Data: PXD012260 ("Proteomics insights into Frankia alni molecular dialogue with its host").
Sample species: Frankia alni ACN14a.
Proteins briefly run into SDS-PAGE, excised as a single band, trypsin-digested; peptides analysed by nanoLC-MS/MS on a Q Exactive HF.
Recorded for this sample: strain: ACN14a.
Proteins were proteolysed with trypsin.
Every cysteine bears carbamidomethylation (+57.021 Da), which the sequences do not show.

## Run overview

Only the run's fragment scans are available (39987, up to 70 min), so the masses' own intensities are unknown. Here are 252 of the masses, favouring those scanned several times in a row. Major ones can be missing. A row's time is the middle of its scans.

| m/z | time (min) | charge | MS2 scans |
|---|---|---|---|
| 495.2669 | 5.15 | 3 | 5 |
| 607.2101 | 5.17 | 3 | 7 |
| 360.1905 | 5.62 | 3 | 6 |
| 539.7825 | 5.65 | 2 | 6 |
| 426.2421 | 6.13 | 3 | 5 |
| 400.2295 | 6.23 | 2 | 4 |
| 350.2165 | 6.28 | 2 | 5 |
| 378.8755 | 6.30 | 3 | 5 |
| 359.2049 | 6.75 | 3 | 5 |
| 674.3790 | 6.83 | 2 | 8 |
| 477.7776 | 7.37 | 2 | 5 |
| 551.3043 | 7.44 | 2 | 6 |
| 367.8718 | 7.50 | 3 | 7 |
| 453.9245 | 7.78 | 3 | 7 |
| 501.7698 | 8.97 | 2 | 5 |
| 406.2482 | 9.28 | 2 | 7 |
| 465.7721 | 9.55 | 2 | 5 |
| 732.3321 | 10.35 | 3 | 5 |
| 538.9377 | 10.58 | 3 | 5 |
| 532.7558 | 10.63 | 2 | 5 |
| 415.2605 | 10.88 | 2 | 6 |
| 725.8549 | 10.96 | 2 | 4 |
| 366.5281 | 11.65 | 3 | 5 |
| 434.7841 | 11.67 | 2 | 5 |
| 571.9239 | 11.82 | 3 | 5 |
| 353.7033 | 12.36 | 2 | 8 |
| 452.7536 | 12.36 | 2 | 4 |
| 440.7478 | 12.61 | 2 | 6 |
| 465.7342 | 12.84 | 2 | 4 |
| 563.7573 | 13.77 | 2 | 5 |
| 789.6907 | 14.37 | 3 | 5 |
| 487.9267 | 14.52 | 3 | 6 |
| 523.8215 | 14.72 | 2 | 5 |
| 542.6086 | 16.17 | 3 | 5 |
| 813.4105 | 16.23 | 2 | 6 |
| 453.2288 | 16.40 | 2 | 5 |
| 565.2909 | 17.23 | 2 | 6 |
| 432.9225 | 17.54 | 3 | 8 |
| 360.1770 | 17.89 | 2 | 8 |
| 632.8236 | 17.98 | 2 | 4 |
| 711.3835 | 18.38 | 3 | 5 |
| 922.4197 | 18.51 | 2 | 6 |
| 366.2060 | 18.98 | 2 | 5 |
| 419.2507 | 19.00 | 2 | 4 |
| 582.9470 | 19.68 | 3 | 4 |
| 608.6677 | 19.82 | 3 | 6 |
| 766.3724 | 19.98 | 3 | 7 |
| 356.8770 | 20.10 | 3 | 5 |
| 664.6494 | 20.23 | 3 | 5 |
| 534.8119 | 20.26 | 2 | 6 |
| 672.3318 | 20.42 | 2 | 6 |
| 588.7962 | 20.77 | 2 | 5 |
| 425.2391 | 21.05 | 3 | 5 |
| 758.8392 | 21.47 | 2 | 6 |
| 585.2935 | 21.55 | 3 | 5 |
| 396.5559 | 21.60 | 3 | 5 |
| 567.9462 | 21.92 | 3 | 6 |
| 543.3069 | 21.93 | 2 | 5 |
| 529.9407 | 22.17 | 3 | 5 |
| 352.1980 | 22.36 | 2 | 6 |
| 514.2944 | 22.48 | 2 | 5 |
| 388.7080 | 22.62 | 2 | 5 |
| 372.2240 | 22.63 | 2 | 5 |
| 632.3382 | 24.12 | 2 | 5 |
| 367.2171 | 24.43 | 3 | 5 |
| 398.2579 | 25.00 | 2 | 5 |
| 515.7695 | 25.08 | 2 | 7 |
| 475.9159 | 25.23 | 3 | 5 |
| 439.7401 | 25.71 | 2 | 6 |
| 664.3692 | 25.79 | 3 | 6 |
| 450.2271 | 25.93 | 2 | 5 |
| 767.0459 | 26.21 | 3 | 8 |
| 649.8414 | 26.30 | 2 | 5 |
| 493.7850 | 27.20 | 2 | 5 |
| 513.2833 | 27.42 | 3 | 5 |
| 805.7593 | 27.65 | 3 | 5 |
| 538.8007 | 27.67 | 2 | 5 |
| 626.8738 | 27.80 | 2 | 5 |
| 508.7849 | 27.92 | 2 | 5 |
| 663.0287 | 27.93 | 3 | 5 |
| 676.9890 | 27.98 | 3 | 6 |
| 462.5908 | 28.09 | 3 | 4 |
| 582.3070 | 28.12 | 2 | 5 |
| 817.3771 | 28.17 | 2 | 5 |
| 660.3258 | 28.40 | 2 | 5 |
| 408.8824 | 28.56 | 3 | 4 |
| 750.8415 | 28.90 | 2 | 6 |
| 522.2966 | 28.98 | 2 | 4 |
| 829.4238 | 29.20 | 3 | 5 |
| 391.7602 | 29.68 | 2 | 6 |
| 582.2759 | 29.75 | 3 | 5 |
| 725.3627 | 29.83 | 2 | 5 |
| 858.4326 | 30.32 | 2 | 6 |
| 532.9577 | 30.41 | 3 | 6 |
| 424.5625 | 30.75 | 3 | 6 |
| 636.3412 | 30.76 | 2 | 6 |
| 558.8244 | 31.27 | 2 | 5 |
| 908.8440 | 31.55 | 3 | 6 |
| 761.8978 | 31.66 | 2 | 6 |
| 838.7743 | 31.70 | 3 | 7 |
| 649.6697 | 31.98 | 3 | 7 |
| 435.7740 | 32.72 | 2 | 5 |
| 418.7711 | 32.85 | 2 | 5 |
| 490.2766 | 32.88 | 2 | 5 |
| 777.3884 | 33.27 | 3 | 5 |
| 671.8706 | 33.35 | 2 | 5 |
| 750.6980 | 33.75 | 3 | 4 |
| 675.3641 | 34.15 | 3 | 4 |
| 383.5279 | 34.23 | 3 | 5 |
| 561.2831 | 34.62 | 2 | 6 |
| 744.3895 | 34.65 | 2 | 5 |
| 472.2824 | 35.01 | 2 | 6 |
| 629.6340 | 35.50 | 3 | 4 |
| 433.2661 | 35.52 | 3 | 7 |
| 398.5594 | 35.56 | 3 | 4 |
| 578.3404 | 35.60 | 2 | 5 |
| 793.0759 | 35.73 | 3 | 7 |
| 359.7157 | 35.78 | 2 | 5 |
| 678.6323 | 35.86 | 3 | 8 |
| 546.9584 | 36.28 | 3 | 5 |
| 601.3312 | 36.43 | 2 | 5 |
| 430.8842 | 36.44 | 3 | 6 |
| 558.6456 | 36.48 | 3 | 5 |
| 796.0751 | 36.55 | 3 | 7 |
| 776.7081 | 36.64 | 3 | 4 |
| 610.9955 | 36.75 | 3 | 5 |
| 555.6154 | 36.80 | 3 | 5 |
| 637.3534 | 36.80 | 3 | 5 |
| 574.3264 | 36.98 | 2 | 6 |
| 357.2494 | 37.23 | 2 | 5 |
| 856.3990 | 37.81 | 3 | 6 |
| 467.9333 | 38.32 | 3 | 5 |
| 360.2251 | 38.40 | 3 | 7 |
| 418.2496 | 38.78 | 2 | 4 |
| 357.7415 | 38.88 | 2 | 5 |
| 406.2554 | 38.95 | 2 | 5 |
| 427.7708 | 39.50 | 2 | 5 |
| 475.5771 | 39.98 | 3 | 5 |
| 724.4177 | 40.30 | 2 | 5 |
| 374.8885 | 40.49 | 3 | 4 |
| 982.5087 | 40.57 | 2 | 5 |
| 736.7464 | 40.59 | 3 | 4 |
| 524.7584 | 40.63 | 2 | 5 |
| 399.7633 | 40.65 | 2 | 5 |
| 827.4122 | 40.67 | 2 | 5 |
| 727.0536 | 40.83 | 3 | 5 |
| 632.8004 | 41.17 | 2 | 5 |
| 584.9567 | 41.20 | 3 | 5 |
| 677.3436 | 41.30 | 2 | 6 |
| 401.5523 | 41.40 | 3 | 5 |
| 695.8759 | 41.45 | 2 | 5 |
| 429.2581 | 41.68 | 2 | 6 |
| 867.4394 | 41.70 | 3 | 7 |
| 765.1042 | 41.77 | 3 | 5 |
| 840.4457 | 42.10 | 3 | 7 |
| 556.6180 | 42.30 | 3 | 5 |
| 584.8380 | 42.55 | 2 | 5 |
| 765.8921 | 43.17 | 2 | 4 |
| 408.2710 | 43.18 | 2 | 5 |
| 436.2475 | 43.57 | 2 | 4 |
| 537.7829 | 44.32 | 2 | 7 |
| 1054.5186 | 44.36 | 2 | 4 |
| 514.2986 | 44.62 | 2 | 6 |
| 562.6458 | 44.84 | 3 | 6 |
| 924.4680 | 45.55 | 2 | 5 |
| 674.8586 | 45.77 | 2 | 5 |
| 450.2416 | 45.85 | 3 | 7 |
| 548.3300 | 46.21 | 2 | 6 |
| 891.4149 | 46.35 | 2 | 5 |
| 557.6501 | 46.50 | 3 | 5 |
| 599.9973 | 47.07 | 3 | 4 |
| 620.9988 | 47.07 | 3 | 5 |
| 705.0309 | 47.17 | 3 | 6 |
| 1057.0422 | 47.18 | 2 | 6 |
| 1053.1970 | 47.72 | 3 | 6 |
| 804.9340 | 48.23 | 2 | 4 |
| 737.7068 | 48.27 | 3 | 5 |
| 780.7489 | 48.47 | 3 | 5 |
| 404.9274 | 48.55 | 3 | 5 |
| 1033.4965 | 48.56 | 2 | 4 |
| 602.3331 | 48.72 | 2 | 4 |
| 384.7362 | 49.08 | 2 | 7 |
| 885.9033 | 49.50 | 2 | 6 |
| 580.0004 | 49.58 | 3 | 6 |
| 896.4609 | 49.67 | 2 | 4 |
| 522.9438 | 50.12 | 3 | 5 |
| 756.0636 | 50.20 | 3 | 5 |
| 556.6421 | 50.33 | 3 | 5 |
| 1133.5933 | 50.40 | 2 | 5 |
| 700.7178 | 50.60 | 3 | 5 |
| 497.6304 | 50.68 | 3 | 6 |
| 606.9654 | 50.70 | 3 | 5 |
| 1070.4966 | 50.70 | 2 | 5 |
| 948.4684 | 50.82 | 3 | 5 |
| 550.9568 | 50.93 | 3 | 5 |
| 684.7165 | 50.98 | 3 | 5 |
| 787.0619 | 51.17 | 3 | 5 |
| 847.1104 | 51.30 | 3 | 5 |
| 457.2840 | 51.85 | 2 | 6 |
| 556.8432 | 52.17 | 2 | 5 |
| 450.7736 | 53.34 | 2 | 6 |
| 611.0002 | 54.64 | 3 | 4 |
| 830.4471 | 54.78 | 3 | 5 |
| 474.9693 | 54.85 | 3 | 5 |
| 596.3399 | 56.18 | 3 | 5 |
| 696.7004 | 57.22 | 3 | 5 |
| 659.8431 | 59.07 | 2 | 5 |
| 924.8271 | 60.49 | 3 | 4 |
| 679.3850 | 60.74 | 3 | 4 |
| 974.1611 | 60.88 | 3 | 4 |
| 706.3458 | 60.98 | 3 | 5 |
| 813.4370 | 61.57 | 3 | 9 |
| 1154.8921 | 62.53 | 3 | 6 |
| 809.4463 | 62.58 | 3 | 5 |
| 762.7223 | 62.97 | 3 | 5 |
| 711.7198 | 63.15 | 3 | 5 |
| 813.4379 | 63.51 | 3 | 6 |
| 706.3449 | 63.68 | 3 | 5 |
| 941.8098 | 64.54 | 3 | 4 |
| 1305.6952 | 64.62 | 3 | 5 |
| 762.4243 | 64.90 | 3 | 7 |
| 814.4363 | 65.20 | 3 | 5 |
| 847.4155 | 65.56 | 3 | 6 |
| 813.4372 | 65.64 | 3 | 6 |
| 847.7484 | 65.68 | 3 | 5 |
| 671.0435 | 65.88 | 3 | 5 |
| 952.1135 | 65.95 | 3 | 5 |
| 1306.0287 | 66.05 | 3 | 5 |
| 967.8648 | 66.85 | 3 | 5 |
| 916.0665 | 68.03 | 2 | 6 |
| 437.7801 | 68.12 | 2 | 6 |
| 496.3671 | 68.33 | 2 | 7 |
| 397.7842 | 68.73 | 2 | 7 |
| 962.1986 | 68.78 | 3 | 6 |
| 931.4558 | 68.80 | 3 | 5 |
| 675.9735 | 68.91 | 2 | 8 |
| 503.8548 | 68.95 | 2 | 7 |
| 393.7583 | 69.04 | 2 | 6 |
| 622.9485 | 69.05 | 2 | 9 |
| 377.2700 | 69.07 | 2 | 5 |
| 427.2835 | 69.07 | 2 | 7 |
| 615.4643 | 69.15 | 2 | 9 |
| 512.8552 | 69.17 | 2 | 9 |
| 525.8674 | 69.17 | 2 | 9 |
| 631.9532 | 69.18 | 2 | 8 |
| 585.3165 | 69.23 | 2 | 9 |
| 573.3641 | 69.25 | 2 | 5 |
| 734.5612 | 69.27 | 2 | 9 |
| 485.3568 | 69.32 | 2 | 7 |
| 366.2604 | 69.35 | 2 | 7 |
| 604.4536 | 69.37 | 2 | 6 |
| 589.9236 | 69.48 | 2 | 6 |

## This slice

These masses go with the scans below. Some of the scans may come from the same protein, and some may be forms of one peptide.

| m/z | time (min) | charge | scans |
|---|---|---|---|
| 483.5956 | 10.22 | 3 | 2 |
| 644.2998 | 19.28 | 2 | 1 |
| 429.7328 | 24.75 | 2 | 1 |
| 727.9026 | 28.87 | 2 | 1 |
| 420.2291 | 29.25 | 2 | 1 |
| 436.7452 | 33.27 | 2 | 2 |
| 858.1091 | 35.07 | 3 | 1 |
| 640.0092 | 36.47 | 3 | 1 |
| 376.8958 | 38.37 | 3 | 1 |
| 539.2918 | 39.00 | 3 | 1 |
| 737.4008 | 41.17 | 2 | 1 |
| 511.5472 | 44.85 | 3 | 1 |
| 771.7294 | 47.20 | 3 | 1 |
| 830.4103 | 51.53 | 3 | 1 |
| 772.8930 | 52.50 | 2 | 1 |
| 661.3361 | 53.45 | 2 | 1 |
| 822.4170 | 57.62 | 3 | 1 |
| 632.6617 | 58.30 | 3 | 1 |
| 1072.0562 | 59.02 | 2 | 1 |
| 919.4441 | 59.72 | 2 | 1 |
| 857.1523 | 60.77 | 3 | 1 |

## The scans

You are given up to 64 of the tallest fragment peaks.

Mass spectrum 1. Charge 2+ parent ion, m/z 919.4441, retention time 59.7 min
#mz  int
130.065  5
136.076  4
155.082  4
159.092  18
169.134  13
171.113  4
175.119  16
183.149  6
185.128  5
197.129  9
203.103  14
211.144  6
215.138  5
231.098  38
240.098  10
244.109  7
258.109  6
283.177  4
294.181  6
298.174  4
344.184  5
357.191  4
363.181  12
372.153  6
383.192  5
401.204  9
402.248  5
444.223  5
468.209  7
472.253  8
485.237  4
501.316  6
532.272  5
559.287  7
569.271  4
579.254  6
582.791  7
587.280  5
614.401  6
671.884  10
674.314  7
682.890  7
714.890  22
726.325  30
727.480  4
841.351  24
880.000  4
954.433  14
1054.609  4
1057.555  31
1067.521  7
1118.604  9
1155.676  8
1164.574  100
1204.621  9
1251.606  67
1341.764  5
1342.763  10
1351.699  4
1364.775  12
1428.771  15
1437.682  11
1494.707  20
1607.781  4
Peptide: TELGWSPLIDFSEGMR (very high, 99%)
From: dTDP-glucose 4,6-dehydratase (strE, Q0RH42)
Identified fragments:
159.092 → immonium W
171.113 → internal-LG
175.119 → y1
183.149 → internal-PL-CO
203.103 → a2
211.144 → internal-PL
231.098 → b2
244.109 → internal-GW
298.174 → internal-SPL
344.184 → b3
357.191 → internal-LGW
363.181 → y3
383.192 → b4-H2O
401.204 → b4
444.223 → internal-LGWS
559.287 → a5
569.271 → b5-H2O
579.254 → y5
582.791 → y10^2
587.280 → b5
674.314 → b6
726.325 → y6
841.351 → y7
954.433 → y8
1067.521 → y9
1164.574 → y10
1251.606 → y11
1437.682 → y12
1494.707 → y13
1607.781 → y14
Likely interfering peptide: EQLDFFPLTVDVEER/2 at m/z 918.95, with b2 258.109, y4 532.272, y9 1057.555, y10 1204.621, y11 1351.699

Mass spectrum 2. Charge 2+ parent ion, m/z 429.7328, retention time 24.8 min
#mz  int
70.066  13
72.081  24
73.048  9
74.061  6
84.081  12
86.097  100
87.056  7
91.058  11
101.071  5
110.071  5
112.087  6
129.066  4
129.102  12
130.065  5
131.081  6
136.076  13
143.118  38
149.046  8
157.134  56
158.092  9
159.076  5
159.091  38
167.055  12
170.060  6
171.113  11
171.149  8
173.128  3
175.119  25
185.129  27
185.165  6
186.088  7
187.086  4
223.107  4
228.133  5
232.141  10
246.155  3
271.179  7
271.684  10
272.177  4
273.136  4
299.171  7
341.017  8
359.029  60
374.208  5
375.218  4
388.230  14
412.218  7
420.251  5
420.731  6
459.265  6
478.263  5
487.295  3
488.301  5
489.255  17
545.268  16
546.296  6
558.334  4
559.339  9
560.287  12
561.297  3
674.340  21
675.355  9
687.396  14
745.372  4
Peptide: LANAGWAR (very high, 99%)
From: NAD(+) diphosphatase (FRAAL0398, Q0RTM5)
Identified fragments:
86.097 → immonium L/I
87.056 → immonium N
101.071 → internal-AG-CO
112.087 → immonium R-NH3
129.066 → internal-AG
157.134 → a2
158.092 → y1-NH3
159.091 → immonium W
175.119 → y1
185.129 → b2
186.088 → internal-AN
246.155 → y2
271.179 → a3
299.171 → b3
420.731 → precursor-H2O^2
489.255 → y4
560.287 → y5
674.340 → y6
745.372 → y7

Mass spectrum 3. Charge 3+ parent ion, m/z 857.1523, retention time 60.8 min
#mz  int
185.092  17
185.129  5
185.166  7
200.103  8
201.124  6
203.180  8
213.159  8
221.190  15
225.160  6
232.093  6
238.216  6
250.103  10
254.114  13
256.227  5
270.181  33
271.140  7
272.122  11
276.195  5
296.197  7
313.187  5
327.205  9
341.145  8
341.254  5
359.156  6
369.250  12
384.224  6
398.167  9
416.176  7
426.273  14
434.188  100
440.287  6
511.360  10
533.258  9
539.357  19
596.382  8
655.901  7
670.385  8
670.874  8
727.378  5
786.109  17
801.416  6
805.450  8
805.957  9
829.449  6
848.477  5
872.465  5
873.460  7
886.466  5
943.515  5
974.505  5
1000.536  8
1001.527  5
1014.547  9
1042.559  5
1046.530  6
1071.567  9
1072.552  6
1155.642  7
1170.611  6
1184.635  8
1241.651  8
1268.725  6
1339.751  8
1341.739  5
Peptide: GVIVGLGPLGYELAAQALLSLVPSSSG with an M+1 precursor (high, 90%)
From: 3-dehydroquinate dehydratase (aroD, Q0RS87)
Identified fragments:
232.093 → y3-H2O
250.103 → y3
254.114 → internal-PSS-H2O
270.181 → b3
271.140 → internal-AAQ
272.122 → internal-PSS
313.187 → internal-QAL
327.205 → internal-VGLG
341.254 → a4
359.156 → internal-PSSS
369.250 → b4
384.224 → internal-LAAQ
416.176 → y5-H2O
426.273 → b5
434.188 → y5
511.360 → a6
533.258 → y6
539.357 → b6
596.382 → b7
1155.642 → b12
1268.725 → b13
1339.751 → b14

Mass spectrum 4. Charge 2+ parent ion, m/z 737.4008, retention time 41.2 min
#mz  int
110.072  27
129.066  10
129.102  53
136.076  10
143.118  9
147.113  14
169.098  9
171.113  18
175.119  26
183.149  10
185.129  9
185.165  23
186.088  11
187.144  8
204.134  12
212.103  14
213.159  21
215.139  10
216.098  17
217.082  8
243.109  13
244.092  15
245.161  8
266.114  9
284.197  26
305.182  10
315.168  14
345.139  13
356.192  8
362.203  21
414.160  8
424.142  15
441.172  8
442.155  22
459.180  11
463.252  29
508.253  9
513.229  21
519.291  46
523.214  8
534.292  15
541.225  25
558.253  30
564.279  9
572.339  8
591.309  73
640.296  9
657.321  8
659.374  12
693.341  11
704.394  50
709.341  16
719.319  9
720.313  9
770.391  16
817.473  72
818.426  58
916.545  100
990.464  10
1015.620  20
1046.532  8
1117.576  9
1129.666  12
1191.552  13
Peptide: AGDTNVVLLGATGTGK (very high, 99%)
From: UvrABC system protein B (uvrB, Q0RGY6)
Identified fragments:
129.066 → b2
129.102 → y1-H2O
143.118 → internal-LG-CO
147.113 → y1
171.113 → internal-LG
185.165 → internal-VL-CO
204.134 → y2
213.159 → internal-VL
216.098 → a3
217.082 → internal-DT
244.092 → b3
284.197 → internal-LLG
305.182 → y3
315.168 → internal-TNV
345.139 → b4
362.203 → y4
441.172 → b5-H2O
442.155 → b5-NH3
459.180 → b5
463.252 → y5
534.292 → y6
541.225 → b6-NH3
558.253 → b6
591.309 → y7
640.296 → b7-NH3
657.321 → b7
704.394 → y8
817.473 → y9
916.545 → y10
1015.620 → y11
1129.666 → y12

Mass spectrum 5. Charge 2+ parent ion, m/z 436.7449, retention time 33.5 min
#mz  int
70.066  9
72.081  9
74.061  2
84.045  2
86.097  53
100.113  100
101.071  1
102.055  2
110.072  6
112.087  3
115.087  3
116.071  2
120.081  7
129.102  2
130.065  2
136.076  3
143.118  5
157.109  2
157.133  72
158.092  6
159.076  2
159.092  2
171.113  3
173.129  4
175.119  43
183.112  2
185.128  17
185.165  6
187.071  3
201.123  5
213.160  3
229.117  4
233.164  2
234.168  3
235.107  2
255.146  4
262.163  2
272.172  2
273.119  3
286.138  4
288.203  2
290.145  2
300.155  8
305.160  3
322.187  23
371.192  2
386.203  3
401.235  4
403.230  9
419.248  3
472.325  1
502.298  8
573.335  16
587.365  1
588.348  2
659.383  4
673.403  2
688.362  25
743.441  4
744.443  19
Peptide: AIDAVLDR (very high, 99%)
From: dTDP-glucose 4,6-dehydratase (strE, Q0RH42)
Identified fragments:
72.081 → immonium V
86.097 → immonium L/I
112.087 → immonium R-NH3
143.118 → internal-AV-CO
157.109 → y1-H2O
157.133 → a2
158.092 → y1-NH3
159.076 → internal-DA-CO
171.113 → internal-AV
175.119 → y1
185.128 → b2
185.165 → internal-VL-CO
187.071 → internal-DA
201.123 → internal-ID-CO
213.160 → internal-VL
229.117 → internal-ID
273.119 → y2-NH3
286.138 → internal-DAV
290.145 → y2
300.155 → b3
371.192 → b4
386.203 → y3-NH3
403.230 → y3
502.298 → y4
573.335 → y5
688.362 → y6

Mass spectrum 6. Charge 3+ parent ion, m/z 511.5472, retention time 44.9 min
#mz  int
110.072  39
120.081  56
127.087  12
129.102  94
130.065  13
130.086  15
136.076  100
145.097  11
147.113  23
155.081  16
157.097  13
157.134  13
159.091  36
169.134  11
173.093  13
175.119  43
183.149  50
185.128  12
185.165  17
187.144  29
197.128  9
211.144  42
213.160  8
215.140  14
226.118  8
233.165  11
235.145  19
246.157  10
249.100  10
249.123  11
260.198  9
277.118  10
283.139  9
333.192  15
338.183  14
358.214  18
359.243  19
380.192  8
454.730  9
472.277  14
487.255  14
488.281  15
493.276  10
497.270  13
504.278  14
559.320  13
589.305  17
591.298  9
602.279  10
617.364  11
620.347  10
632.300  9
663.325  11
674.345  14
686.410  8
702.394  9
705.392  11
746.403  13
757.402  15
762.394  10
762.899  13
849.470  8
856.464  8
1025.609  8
Peptide: unknown

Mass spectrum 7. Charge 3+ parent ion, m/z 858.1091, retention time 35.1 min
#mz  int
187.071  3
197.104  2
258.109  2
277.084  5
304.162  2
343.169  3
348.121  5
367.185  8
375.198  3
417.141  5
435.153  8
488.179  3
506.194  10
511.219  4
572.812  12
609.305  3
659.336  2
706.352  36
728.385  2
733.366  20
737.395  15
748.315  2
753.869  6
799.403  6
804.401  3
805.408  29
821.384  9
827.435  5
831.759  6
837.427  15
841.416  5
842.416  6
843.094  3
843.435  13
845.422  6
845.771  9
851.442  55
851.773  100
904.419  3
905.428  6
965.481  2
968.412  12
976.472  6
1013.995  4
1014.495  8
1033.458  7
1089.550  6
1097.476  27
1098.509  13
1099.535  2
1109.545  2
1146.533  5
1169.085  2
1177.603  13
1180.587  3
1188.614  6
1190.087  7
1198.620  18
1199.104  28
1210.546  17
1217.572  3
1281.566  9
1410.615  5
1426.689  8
Peptide: no confident match
A peptide near this m/z would explain some peaks: ASM(+15.99)EALEM(+15.99)DPSFAER/2 at m/z 858.37, with y2 304.162, y3 375.198, b4 435.153, b5 506.194, y6 706.352, b7 748.315, y7 821.384, y8 968.412, y10 1210.546, y12 1410.615

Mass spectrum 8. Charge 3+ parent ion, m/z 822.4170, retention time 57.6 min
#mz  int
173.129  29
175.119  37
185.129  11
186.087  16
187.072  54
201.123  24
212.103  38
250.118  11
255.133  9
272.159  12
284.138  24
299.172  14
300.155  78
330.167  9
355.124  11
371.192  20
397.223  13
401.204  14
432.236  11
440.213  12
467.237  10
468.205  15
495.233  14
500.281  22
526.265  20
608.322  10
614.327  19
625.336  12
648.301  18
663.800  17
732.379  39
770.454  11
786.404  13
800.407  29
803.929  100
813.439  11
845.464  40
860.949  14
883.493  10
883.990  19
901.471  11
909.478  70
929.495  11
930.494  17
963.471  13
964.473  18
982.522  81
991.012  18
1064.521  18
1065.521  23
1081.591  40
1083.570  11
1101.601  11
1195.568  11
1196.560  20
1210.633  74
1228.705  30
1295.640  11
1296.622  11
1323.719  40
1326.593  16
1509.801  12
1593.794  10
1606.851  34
Peptide: DALANYPNPWIEVHLSNVWAR (very high, 99%)
From: 3-dehydroquinate dehydratase (aroD, Q0RS87)
Identified fragments:
173.129 → internal-LS-CO
175.119 → y1
185.129 → internal-AL
186.087 → internal-AN
187.072 → b2
201.123 → internal-LS
212.103 → internal-PN
272.159 → a3
284.138 → internal-PW
299.172 → internal-LAN
300.155 → b3
371.192 → b4
397.223 → internal-PWI
432.236 → y3
468.205 → b5-NH3
495.233 → internal-PNPW
526.265 → internal-PWIE
608.322 → internal-PNPWI
625.336 → internal-PWIEV
648.301 → b6
732.379 → y6
803.929 → y13^2
845.464 → y7
860.949 → y14^2
909.478 → y15^2
982.522 → y8
991.012 → y16^2
1081.591 → y9
1210.633 → y10
1323.719 → y11
1509.801 → y12
1606.851 → y13

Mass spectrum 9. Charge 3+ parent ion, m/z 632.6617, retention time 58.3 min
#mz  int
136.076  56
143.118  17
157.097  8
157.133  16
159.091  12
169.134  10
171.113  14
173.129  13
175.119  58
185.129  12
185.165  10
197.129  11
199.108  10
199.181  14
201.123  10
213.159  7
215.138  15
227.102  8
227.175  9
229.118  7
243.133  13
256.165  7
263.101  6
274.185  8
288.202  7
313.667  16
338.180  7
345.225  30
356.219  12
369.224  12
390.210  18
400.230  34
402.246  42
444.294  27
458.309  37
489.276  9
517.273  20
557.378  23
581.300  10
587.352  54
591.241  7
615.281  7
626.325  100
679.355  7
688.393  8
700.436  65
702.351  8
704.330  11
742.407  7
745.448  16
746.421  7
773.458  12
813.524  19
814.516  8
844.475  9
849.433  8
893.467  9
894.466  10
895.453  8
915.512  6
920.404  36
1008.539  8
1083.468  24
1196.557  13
Peptide: KMSEDLTDYLLELGIR (very high, 99%)
From: UvrABC system protein B (uvrB, Q0RGY6)
Identified fragments:
136.076 → immonium Y
175.119 → y1
288.202 → y2
345.225 → y3
356.219 → internal-LLE
458.309 → y4
517.273 → y13^3
587.352 → y5
591.241 → b5
700.436 → y6
704.330 → b6
813.524 → y7
920.404 → b8
1083.468 → b9
1196.557 → b10

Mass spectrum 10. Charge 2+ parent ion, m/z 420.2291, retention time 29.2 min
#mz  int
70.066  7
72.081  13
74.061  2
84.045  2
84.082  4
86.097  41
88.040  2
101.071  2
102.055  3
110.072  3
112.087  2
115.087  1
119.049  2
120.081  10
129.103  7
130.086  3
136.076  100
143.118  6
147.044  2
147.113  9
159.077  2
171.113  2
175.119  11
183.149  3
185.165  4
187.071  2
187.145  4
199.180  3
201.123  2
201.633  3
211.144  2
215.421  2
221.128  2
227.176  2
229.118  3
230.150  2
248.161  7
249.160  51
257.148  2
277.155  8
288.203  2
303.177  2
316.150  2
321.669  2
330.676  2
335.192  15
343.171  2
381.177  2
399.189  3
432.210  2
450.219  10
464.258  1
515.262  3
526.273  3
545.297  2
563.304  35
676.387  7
Peptide: YLLDSTK (very high, 99%)
From: dTDP-glucose 4,6-dehydratase (strE, Q0RH42)
Identified fragments:
74.061 → immonium T
84.082 → immonium K-NH3
86.097 → immonium L/I
88.040 → immonium D
129.103 → y1-H2O
130.086 → y1-NH3
136.076 → immonium Y
147.113 → y1
199.180 → internal-LL-CO
201.123 → internal-LD-CO
227.176 → internal-LL
229.118 → internal-LD
230.150 → y2-H2O
248.161 → y2
249.160 → a2
277.155 → b2
316.150 → internal-LDS
335.192 → y3
432.210 → y4-H2O
450.219 → y4
545.297 → y5-H2O
563.304 → y5
676.387 → y6

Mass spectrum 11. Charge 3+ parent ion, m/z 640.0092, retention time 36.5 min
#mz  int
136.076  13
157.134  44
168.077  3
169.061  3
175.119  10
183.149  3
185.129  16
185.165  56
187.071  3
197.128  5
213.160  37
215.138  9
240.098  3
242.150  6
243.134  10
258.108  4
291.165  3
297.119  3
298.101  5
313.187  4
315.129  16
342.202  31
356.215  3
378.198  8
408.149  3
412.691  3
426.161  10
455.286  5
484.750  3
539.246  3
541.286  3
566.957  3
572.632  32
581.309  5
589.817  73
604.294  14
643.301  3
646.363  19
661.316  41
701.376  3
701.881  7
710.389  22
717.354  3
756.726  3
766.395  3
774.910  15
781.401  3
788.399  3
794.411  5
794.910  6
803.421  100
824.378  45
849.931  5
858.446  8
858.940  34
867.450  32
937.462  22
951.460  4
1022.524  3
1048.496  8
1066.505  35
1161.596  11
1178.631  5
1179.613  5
Peptide: ALQGEQLPLYASTTNRR (very high, 99%)
From: dTDP-glucose 4,6-dehydratase (strE, Q0RH42)
Identified fragments:
136.076 → immonium Y
157.134 → a2
169.061 → internal-GE-H2O
175.119 → y1
185.129 → b2
187.071 → internal-GE
240.098 → internal-EQ-H2O
242.150 → internal-LQ
258.108 → internal-EQ
297.119 → internal-QGE-H2O
313.187 → b3
315.129 → internal-QGE
484.750 → y8^2
541.286 → y9^2
581.309 → y10-NH3^2
589.817 → y10^2
646.363 → y11^2
701.881 → y12-NH3^2
710.389 → y12^2
766.395 → y13-NH3^2
774.910 → y13^2
788.399 → y7-NH3
794.411 → y14-H2O^2
794.910 → y14-NH3^2
803.421 → y14^2
858.446 → y15-H2O^2
858.940 → y15-NH3^2
867.450 → y15^2
951.460 → y8-NH3
1161.596 → y10-NH3
1178.631 → y10
Likely interfering peptide: VIEIYGPESSGK/2 at m/z 639.83, with b2 213.160, y3 291.165, b3 342.202, y4 378.198, b4 455.286, y6 604.294, y7 661.316, y8 824.378, y9 937.462, y10 1066.505

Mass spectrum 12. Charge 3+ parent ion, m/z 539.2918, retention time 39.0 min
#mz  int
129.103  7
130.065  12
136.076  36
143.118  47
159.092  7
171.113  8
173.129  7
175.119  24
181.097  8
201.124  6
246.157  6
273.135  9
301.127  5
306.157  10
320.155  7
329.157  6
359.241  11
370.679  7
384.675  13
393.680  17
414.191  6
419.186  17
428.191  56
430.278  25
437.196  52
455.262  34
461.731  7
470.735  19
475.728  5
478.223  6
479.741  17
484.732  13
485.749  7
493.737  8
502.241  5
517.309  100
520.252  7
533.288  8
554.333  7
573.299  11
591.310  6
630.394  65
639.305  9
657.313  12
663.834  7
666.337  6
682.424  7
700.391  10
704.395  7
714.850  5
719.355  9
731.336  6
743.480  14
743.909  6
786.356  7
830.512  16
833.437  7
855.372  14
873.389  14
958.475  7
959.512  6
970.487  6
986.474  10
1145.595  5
Peptide: ESFRHESILSALAR (very high, 99%)
From: 3-dehydroquinate dehydratase (aroD, Q0RS87)
Identified fragments:
173.129 → internal-SI-CO
175.119 → y1
201.124 → internal-SI
246.157 → y2
320.155 → b5-H2O^2
329.157 → b5^2
359.241 → y3
384.675 → b6-H2O^2
393.680 → b6^2
428.191 → b7-H2O^2
430.278 → y4
437.196 → b7^2
484.732 → b8-H2O^2
493.737 → b8^2
502.241 → b4-H2O
517.309 → y5
520.252 → b4
533.288 → precursor-H2O^3
630.394 → y6
639.305 → b5-H2O
657.313 → b5
700.391 → y12^2
743.480 → y7
743.909 → y13^2
786.356 → b6
830.512 → y8
855.372 → b7-H2O
873.389 → b7
958.475 → a8
986.474 → b8
Likely interfering peptide: GINWADNYKVPGGPK/3 at m/z 539.28, with b2 171.113, y5 455.262, y6 554.333, y7 682.424, y11 1145.595

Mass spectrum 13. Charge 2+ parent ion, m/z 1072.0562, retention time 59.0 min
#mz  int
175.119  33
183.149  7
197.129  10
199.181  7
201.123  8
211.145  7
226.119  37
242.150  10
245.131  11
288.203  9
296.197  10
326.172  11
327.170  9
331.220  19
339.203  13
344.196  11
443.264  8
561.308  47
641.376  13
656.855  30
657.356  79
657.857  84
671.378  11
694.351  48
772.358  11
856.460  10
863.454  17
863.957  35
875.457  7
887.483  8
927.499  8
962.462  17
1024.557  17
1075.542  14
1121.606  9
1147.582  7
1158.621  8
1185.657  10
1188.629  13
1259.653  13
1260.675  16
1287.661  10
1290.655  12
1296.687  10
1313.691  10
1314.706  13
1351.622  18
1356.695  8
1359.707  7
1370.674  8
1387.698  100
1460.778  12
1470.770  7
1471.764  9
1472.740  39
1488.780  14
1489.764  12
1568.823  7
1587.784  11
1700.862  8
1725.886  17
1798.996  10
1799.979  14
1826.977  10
Peptide: FPVVLDPDIVYLPEGAENR (very high, 99%)
From: Uncharacterized protein (FRAAL1383, Q0RQY1)
Identified fragments:
175.119 → y1
245.131 → b2
344.196 → b3
443.264 → b4
671.378 → b6
772.358 → y7
1147.582 → y10
1260.675 → y11
1472.740 → y13
1587.784 → y14
1700.862 → y15
1725.886 → b16

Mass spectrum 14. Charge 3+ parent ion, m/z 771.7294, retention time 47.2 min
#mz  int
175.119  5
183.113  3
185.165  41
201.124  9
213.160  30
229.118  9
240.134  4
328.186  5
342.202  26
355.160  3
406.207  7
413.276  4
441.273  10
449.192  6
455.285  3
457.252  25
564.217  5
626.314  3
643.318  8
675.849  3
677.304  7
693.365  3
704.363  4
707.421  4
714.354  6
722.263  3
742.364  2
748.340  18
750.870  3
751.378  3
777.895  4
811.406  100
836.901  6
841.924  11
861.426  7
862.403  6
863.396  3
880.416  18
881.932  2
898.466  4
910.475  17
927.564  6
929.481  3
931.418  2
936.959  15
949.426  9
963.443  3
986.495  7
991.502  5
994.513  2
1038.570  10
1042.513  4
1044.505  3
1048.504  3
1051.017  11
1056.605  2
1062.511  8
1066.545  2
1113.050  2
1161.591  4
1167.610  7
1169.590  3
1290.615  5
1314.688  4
Peptide: LVEVLSGDDAFEKVPAGEPGAGR (very high, 99%)
From: Uncharacterized protein (FRAAL1383, Q0RQY1)
Identified fragments:
175.119 → y1
183.113 → internal-LS-H2O
185.165 → a2
201.124 → internal-LS
213.160 → b2
229.118 → internal-VE
328.186 → internal-VEV
342.202 → b3
355.160 → internal-PAGE
406.207 → y9^2
413.276 → a4
441.273 → b4
457.252 → y5
643.318 → y7
693.365 → y14^2
714.354 → y8
742.364 → y15-NH3^2
750.870 → y15^2
751.378 → y15^2 M+1
811.406 → y9
836.901 → y17^2
880.416 → y18^2
910.475 → y10
936.959 → y19^2
986.495 → y20^2
1038.570 → y11
1051.017 → y21^2
1167.610 → y12
1314.688 → y13

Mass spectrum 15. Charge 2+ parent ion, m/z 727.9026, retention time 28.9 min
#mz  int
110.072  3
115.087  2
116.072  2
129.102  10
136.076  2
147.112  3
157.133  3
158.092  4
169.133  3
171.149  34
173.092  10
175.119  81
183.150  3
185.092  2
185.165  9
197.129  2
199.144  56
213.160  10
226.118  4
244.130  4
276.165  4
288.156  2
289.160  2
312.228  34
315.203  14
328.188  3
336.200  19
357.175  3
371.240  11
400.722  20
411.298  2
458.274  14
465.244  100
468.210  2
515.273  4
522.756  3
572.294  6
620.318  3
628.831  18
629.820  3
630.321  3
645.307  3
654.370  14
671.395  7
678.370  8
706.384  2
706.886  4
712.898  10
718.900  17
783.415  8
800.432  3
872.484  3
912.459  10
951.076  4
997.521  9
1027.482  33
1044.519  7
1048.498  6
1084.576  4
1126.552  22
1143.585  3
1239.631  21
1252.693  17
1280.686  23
Peptide: VVLVDEEGRSPVR (very high, 99%)
From: NAD(+) diphosphatase (FRAAL0398, Q0RTM5)
Identified fragments:
158.092 → y1-NH3
169.133 → internal-PV-CO
171.149 → a2
175.119 → y1
185.092 → internal-SP
185.165 → internal-VL-CO
197.129 → internal-PV
199.144 → b2
213.160 → internal-VL
312.228 → b3
328.188 → internal-LVD
336.200 → y6^2
371.240 → y3
400.722 → y7^2
411.298 → b4
458.274 → y4
465.244 → y8^2
522.756 → y9^2
572.294 → y10^2
620.318 → y11-NH3^2
628.831 → y11^2
654.370 → y6-NH3
671.395 → y6
678.370 → y12^2
718.900 → precursor-H2O^2
783.415 → y7-NH3
800.432 → y7
912.459 → y8-NH3
997.521 → b9
1027.482 → y9-NH3
1044.519 → y9
1084.576 → b10
1126.552 → y10-NH3
1143.585 → y10
1239.631 → y11-NH3
1252.693 → a12
1280.686 → b12

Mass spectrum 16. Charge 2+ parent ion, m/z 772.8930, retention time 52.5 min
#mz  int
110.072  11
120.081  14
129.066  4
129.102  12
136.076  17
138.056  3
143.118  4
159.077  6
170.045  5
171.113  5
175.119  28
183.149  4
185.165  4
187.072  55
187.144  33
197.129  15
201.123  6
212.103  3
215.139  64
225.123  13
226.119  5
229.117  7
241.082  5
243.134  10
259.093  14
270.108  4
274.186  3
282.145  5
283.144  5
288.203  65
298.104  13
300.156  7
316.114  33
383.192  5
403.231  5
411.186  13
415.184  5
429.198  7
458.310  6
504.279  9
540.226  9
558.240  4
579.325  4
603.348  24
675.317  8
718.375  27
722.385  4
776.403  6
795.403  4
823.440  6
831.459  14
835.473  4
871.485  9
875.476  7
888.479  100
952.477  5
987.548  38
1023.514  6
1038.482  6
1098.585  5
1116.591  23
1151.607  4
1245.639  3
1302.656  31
Peptide: EIGEEVGLDVTDIR (very high, 99%)
From: NAD(+) diphosphatase (FRAAL0398, Q0RTM5)
Identified fragments:
143.118 → internal-IG-CO
159.077 → internal-GE-CO
171.113 → internal-IG
175.119 → y1
187.072 → internal-GE
201.123 → internal-VT
215.139 → a2
225.123 → b2-H2O
229.117 → internal-EV
241.082 → internal-EE-H2O
243.134 → b2
259.093 → internal-EE
282.145 → b3-H2O
288.203 → y2
298.104 → internal-GEE-H2O
300.156 → b3
316.114 → internal-GEE
403.231 → y3
411.186 → b4-H2O
415.184 → internal-GEEV
429.198 → b4
504.279 → y4
540.226 → b5-H2O
558.240 → b5
603.348 → y5
718.375 → y6
831.459 → y7
888.479 → y8
987.548 → y9
1098.585 → y10-H2O
1116.591 → y10
1245.639 → y11
1302.656 → y12

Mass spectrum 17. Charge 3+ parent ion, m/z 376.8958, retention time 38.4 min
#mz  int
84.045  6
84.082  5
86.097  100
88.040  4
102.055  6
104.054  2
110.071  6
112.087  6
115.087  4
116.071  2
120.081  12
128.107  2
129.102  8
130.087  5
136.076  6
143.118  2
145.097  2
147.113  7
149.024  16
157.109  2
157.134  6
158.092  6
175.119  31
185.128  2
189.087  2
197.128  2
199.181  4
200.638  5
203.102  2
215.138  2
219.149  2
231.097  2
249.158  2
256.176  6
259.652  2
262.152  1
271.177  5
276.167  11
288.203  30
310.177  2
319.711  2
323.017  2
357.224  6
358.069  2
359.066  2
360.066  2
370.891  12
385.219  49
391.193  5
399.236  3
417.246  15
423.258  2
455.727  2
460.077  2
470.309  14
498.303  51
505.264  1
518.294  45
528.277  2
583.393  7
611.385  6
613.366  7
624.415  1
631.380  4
Peptide: RVELLTELR (very high, 99%)
From: UvrABC system protein B (uvrB, Q0RGY6)
Identified fragments:
84.045 → immonium E-H2O
86.097 → immonium L/I
102.055 → immonium E
112.087 → immonium R-NH3
120.081 → b2-NH3^2
157.109 → y1-H2O
158.092 → y1-NH3
175.119 → y1
197.128 → internal-LT-H2O
203.102 → internal-TE-CO
215.138 → internal-LT
231.097 → internal-TE
256.176 → b2
259.652 → y4^2
271.177 → y2-NH3
288.203 → y2
357.224 → a3
370.891 → precursor-H2O^3
385.219 → b3
399.236 → y3-H2O
417.246 → y3
470.309 → a4
498.303 → b4
518.294 → y4
583.393 → a5
611.385 → b5
613.366 → y5-H2O
631.380 → y5

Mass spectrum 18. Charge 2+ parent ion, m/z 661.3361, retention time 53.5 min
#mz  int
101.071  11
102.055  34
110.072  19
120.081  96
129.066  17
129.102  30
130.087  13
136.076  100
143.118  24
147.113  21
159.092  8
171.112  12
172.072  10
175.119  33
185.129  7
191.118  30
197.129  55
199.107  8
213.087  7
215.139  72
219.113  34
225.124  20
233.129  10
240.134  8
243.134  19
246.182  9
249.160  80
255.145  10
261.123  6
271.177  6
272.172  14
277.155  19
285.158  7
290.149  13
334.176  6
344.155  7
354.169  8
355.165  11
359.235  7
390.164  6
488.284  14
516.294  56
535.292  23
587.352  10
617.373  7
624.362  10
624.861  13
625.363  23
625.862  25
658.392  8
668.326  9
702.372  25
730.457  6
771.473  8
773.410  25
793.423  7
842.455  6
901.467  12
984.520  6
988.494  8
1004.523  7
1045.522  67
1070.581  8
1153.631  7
Peptide: YLGSQAWPFPR (very high, 99%)
From: NAD(+) diphosphatase (FRAAL0398, Q0RTM5)
Identified fragments:
101.071 → immonium Q
120.081 → immonium F
136.076 → immonium Y
143.118 → internal-LG-CO
159.092 → immonium W
171.112 → internal-LG
175.119 → y1
249.160 → a2
255.145 → y2-NH3
272.172 → y2
277.155 → b2
334.176 → b3
344.155 → internal-GSQA
516.294 → y4
702.372 → y5
773.410 → y6
901.467 → y7
988.494 → y8
1045.522 → y9

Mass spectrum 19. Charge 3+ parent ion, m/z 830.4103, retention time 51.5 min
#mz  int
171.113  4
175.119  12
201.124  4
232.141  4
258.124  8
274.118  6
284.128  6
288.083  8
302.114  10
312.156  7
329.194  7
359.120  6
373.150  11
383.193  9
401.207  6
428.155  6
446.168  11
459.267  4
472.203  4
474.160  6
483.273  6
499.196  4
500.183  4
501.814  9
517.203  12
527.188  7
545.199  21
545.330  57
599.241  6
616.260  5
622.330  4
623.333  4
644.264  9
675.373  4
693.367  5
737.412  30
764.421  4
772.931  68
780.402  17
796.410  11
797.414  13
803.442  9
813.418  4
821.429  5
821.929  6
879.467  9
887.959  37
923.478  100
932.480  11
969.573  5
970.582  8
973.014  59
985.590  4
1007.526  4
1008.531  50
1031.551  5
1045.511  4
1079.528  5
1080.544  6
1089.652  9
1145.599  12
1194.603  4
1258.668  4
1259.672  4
Peptide: GDDWAVADDAPATDSPPPIRLPGR (very high, 99%)
From: NAD(+) diphosphatase (FRAAL0398, Q0RTM5)
Identified fragments:
171.113 → internal-AV
175.119 → y1
232.141 → y2
258.124 → internal-WA
274.118 → internal-DW-CO
288.083 → b3
302.114 → internal-DW
329.194 → y3
373.150 → internal-DWA
446.168 → a4
472.203 → internal-PATDS
474.160 → b4
501.814 → y9^2
517.203 → a5
527.188 → b5-H2O
545.199 → b5
545.330 → y10^2
644.264 → b6
737.412 → y14^2
764.421 → y15-NH3^2
772.931 → y15^2
821.929 → y16-NH3^2
887.959 → y17^2
923.478 → y18^2
973.014 → y19^2
985.590 → y9-NH3
1008.531 → y20^2
1089.652 → y10

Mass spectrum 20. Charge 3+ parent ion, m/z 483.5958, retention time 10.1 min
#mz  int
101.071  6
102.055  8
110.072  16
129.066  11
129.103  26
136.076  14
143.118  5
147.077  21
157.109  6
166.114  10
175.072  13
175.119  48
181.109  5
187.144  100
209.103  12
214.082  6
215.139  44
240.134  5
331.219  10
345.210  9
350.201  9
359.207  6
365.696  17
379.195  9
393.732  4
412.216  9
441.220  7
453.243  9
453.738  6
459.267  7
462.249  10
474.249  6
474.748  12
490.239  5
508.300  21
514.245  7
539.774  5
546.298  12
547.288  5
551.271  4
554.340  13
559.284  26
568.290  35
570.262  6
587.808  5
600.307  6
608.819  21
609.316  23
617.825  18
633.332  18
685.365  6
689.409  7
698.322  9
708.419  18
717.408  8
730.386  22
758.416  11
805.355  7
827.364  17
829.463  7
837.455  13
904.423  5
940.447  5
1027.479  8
Peptide: TIVPDRPSHDRR (high, 90%)
From: dTDP-glucose 4,6-dehydratase (strE, Q0RH42)
Identified fragments:
110.072 → immonium H
157.109 → y1-H2O
166.114 → y2^2
175.119 → y1
187.144 → a2
215.139 → b2
331.219 → y2
379.195 → y9^3
412.216 → y10^3
453.243 → y7-H2O^2
453.738 → y7-NH3^2
462.249 → y7^2
551.271 → b10-NH3^2
559.284 → y9-H2O^2
568.290 → y9^2
608.819 → y10-H2O^2
609.316 → y10-NH3^2
617.825 → y10^2
Likely interfering peptide: SSGSTSLEQEHER/3 at m/z 482.89, with b2 175.072, y3 441.220, y4 570.262, y5 698.322, y6 827.364, y7 940.447, y8 1027.479

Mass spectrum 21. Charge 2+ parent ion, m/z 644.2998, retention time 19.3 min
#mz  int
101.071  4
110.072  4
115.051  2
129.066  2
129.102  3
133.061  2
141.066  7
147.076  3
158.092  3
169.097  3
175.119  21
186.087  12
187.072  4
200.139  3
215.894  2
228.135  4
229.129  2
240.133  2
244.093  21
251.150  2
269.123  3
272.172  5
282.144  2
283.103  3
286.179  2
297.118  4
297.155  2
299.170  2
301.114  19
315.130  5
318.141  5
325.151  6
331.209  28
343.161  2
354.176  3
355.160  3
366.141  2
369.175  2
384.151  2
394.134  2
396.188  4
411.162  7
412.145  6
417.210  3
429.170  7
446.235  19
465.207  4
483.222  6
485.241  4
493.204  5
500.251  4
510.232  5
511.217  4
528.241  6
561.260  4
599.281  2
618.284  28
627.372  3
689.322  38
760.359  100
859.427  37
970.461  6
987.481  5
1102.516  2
Peptide: GGADQVAAGDDGVR (very high, 99%)
From: NAD(+) diphosphatase (FRAAL0398, Q0RTM5)
Identified fragments:
101.071 → immonium Q
115.051 → b2
129.066 → internal-GA
158.092 → a3
175.119 → y1
186.087 → b3
187.072 → internal-AD
200.139 → internal-QV-CO
228.135 → internal-QV
244.093 → internal-DQ
283.103 → b4-H2O
299.170 → internal-QVA
301.114 → b4
315.130 → internal-ADQ
331.209 → y3
343.161 → internal-DQV
411.162 → b5-H2O
412.145 → b5-NH3
429.170 → b5
446.235 → y4
485.241 → y10-H2O^2
510.232 → b6-H2O
511.217 → b6-NH3
528.241 → b6
561.260 → y5
599.281 → b7
618.284 → y6
689.322 → y7
760.359 → y8
859.427 → y9
970.461 → y10-NH3
987.481 → y10
1102.516 → y11

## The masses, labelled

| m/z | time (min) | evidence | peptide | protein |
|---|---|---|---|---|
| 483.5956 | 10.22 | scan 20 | TIVPDRPSHDRR | strE |
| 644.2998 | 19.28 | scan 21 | GGADQVAAGDDGVR | NAD(+) diphosphatase (Q0RTM5) |
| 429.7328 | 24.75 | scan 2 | LANAGWAR | NAD(+) diphosphatase (Q0RTM5) |
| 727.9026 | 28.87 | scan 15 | VVLVDEEGRSPVR | NAD(+) diphosphatase (Q0RTM5) |
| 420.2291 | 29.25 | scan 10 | YLLDSTK | strE |
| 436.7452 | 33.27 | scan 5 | AIDAVLDR | strE |
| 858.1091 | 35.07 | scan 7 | unassigned | - |
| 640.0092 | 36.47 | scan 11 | ALQGEQLPLYASTTNRR | strE |
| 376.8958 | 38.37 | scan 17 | RVELLTELR | uvrB |
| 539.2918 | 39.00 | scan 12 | ESFRHESILSALAR | aroD |
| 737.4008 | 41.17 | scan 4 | AGDTNVVLLGATGTGK | uvrB |
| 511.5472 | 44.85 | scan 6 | unassigned | - |
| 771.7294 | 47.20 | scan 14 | LVEVLSGDDAFEKVPAGEPGAGR | Uncharacterized protein (Q0RQY1) |
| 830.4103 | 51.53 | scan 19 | GDDWAVADDAPATDSPPPIRLPGR | NAD(+) diphosphatase (Q0RTM5) |
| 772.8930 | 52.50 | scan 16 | EIGEEVGLDVTDIR | NAD(+) diphosphatase (Q0RTM5) |
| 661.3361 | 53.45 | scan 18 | YLGSQAWPFPR | NAD(+) diphosphatase (Q0RTM5) |
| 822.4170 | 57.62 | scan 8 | DALANYPNPWIEVHLSNVWAR | aroD |
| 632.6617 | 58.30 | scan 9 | KMSEDLTDYLLELGIR | uvrB |
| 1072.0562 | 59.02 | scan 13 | FPVVLDPDIVYLPEGAENR | Uncharacterized protein (Q0RQY1) |
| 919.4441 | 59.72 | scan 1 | TELGWSPLIDFSEGMR | strE |
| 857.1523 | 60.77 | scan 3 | GVIVGLGPLGYELAAQALLSLVPSSSG with an M+1 precursor | aroD |

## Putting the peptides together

- Scans 1, 5, 10, 11 and 20: 5 peptides of dTDP-glucose 4,6-dehydratase (strE, Q0RH42). These scans cover residues 199-215, 226-233, 269-287 and 290-305 of its 334 residues.
- Scans 2, 15, 16, 18, 19 and 21: 6 peptides of NAD(+) diphosphatase (FRAAL0398, Q0RTM5). These scans cover residues 48-60, 117-130, 174-181, 242-266 and 307-330 of its 345 residues.
- Scans 3, 8 and 12: 3 peptides of 3-dehydroquinate dehydratase (aroD, Q0RS87). These scans cover residues 65-126 of its 126 residues.
- Scans 4, 9 and 17: 3 peptides of UvrABC system protein B (uvrB, Q0RGY6). These scans cover residues 59-74, 484-499 and 512-520 of its 725 residues.
- Scans 13 and 14: 2 peptides of Uncharacterized protein (FRAAL1383, Q0RQY1). These scans cover residues 13-35 and 111-129 of its 228 residues.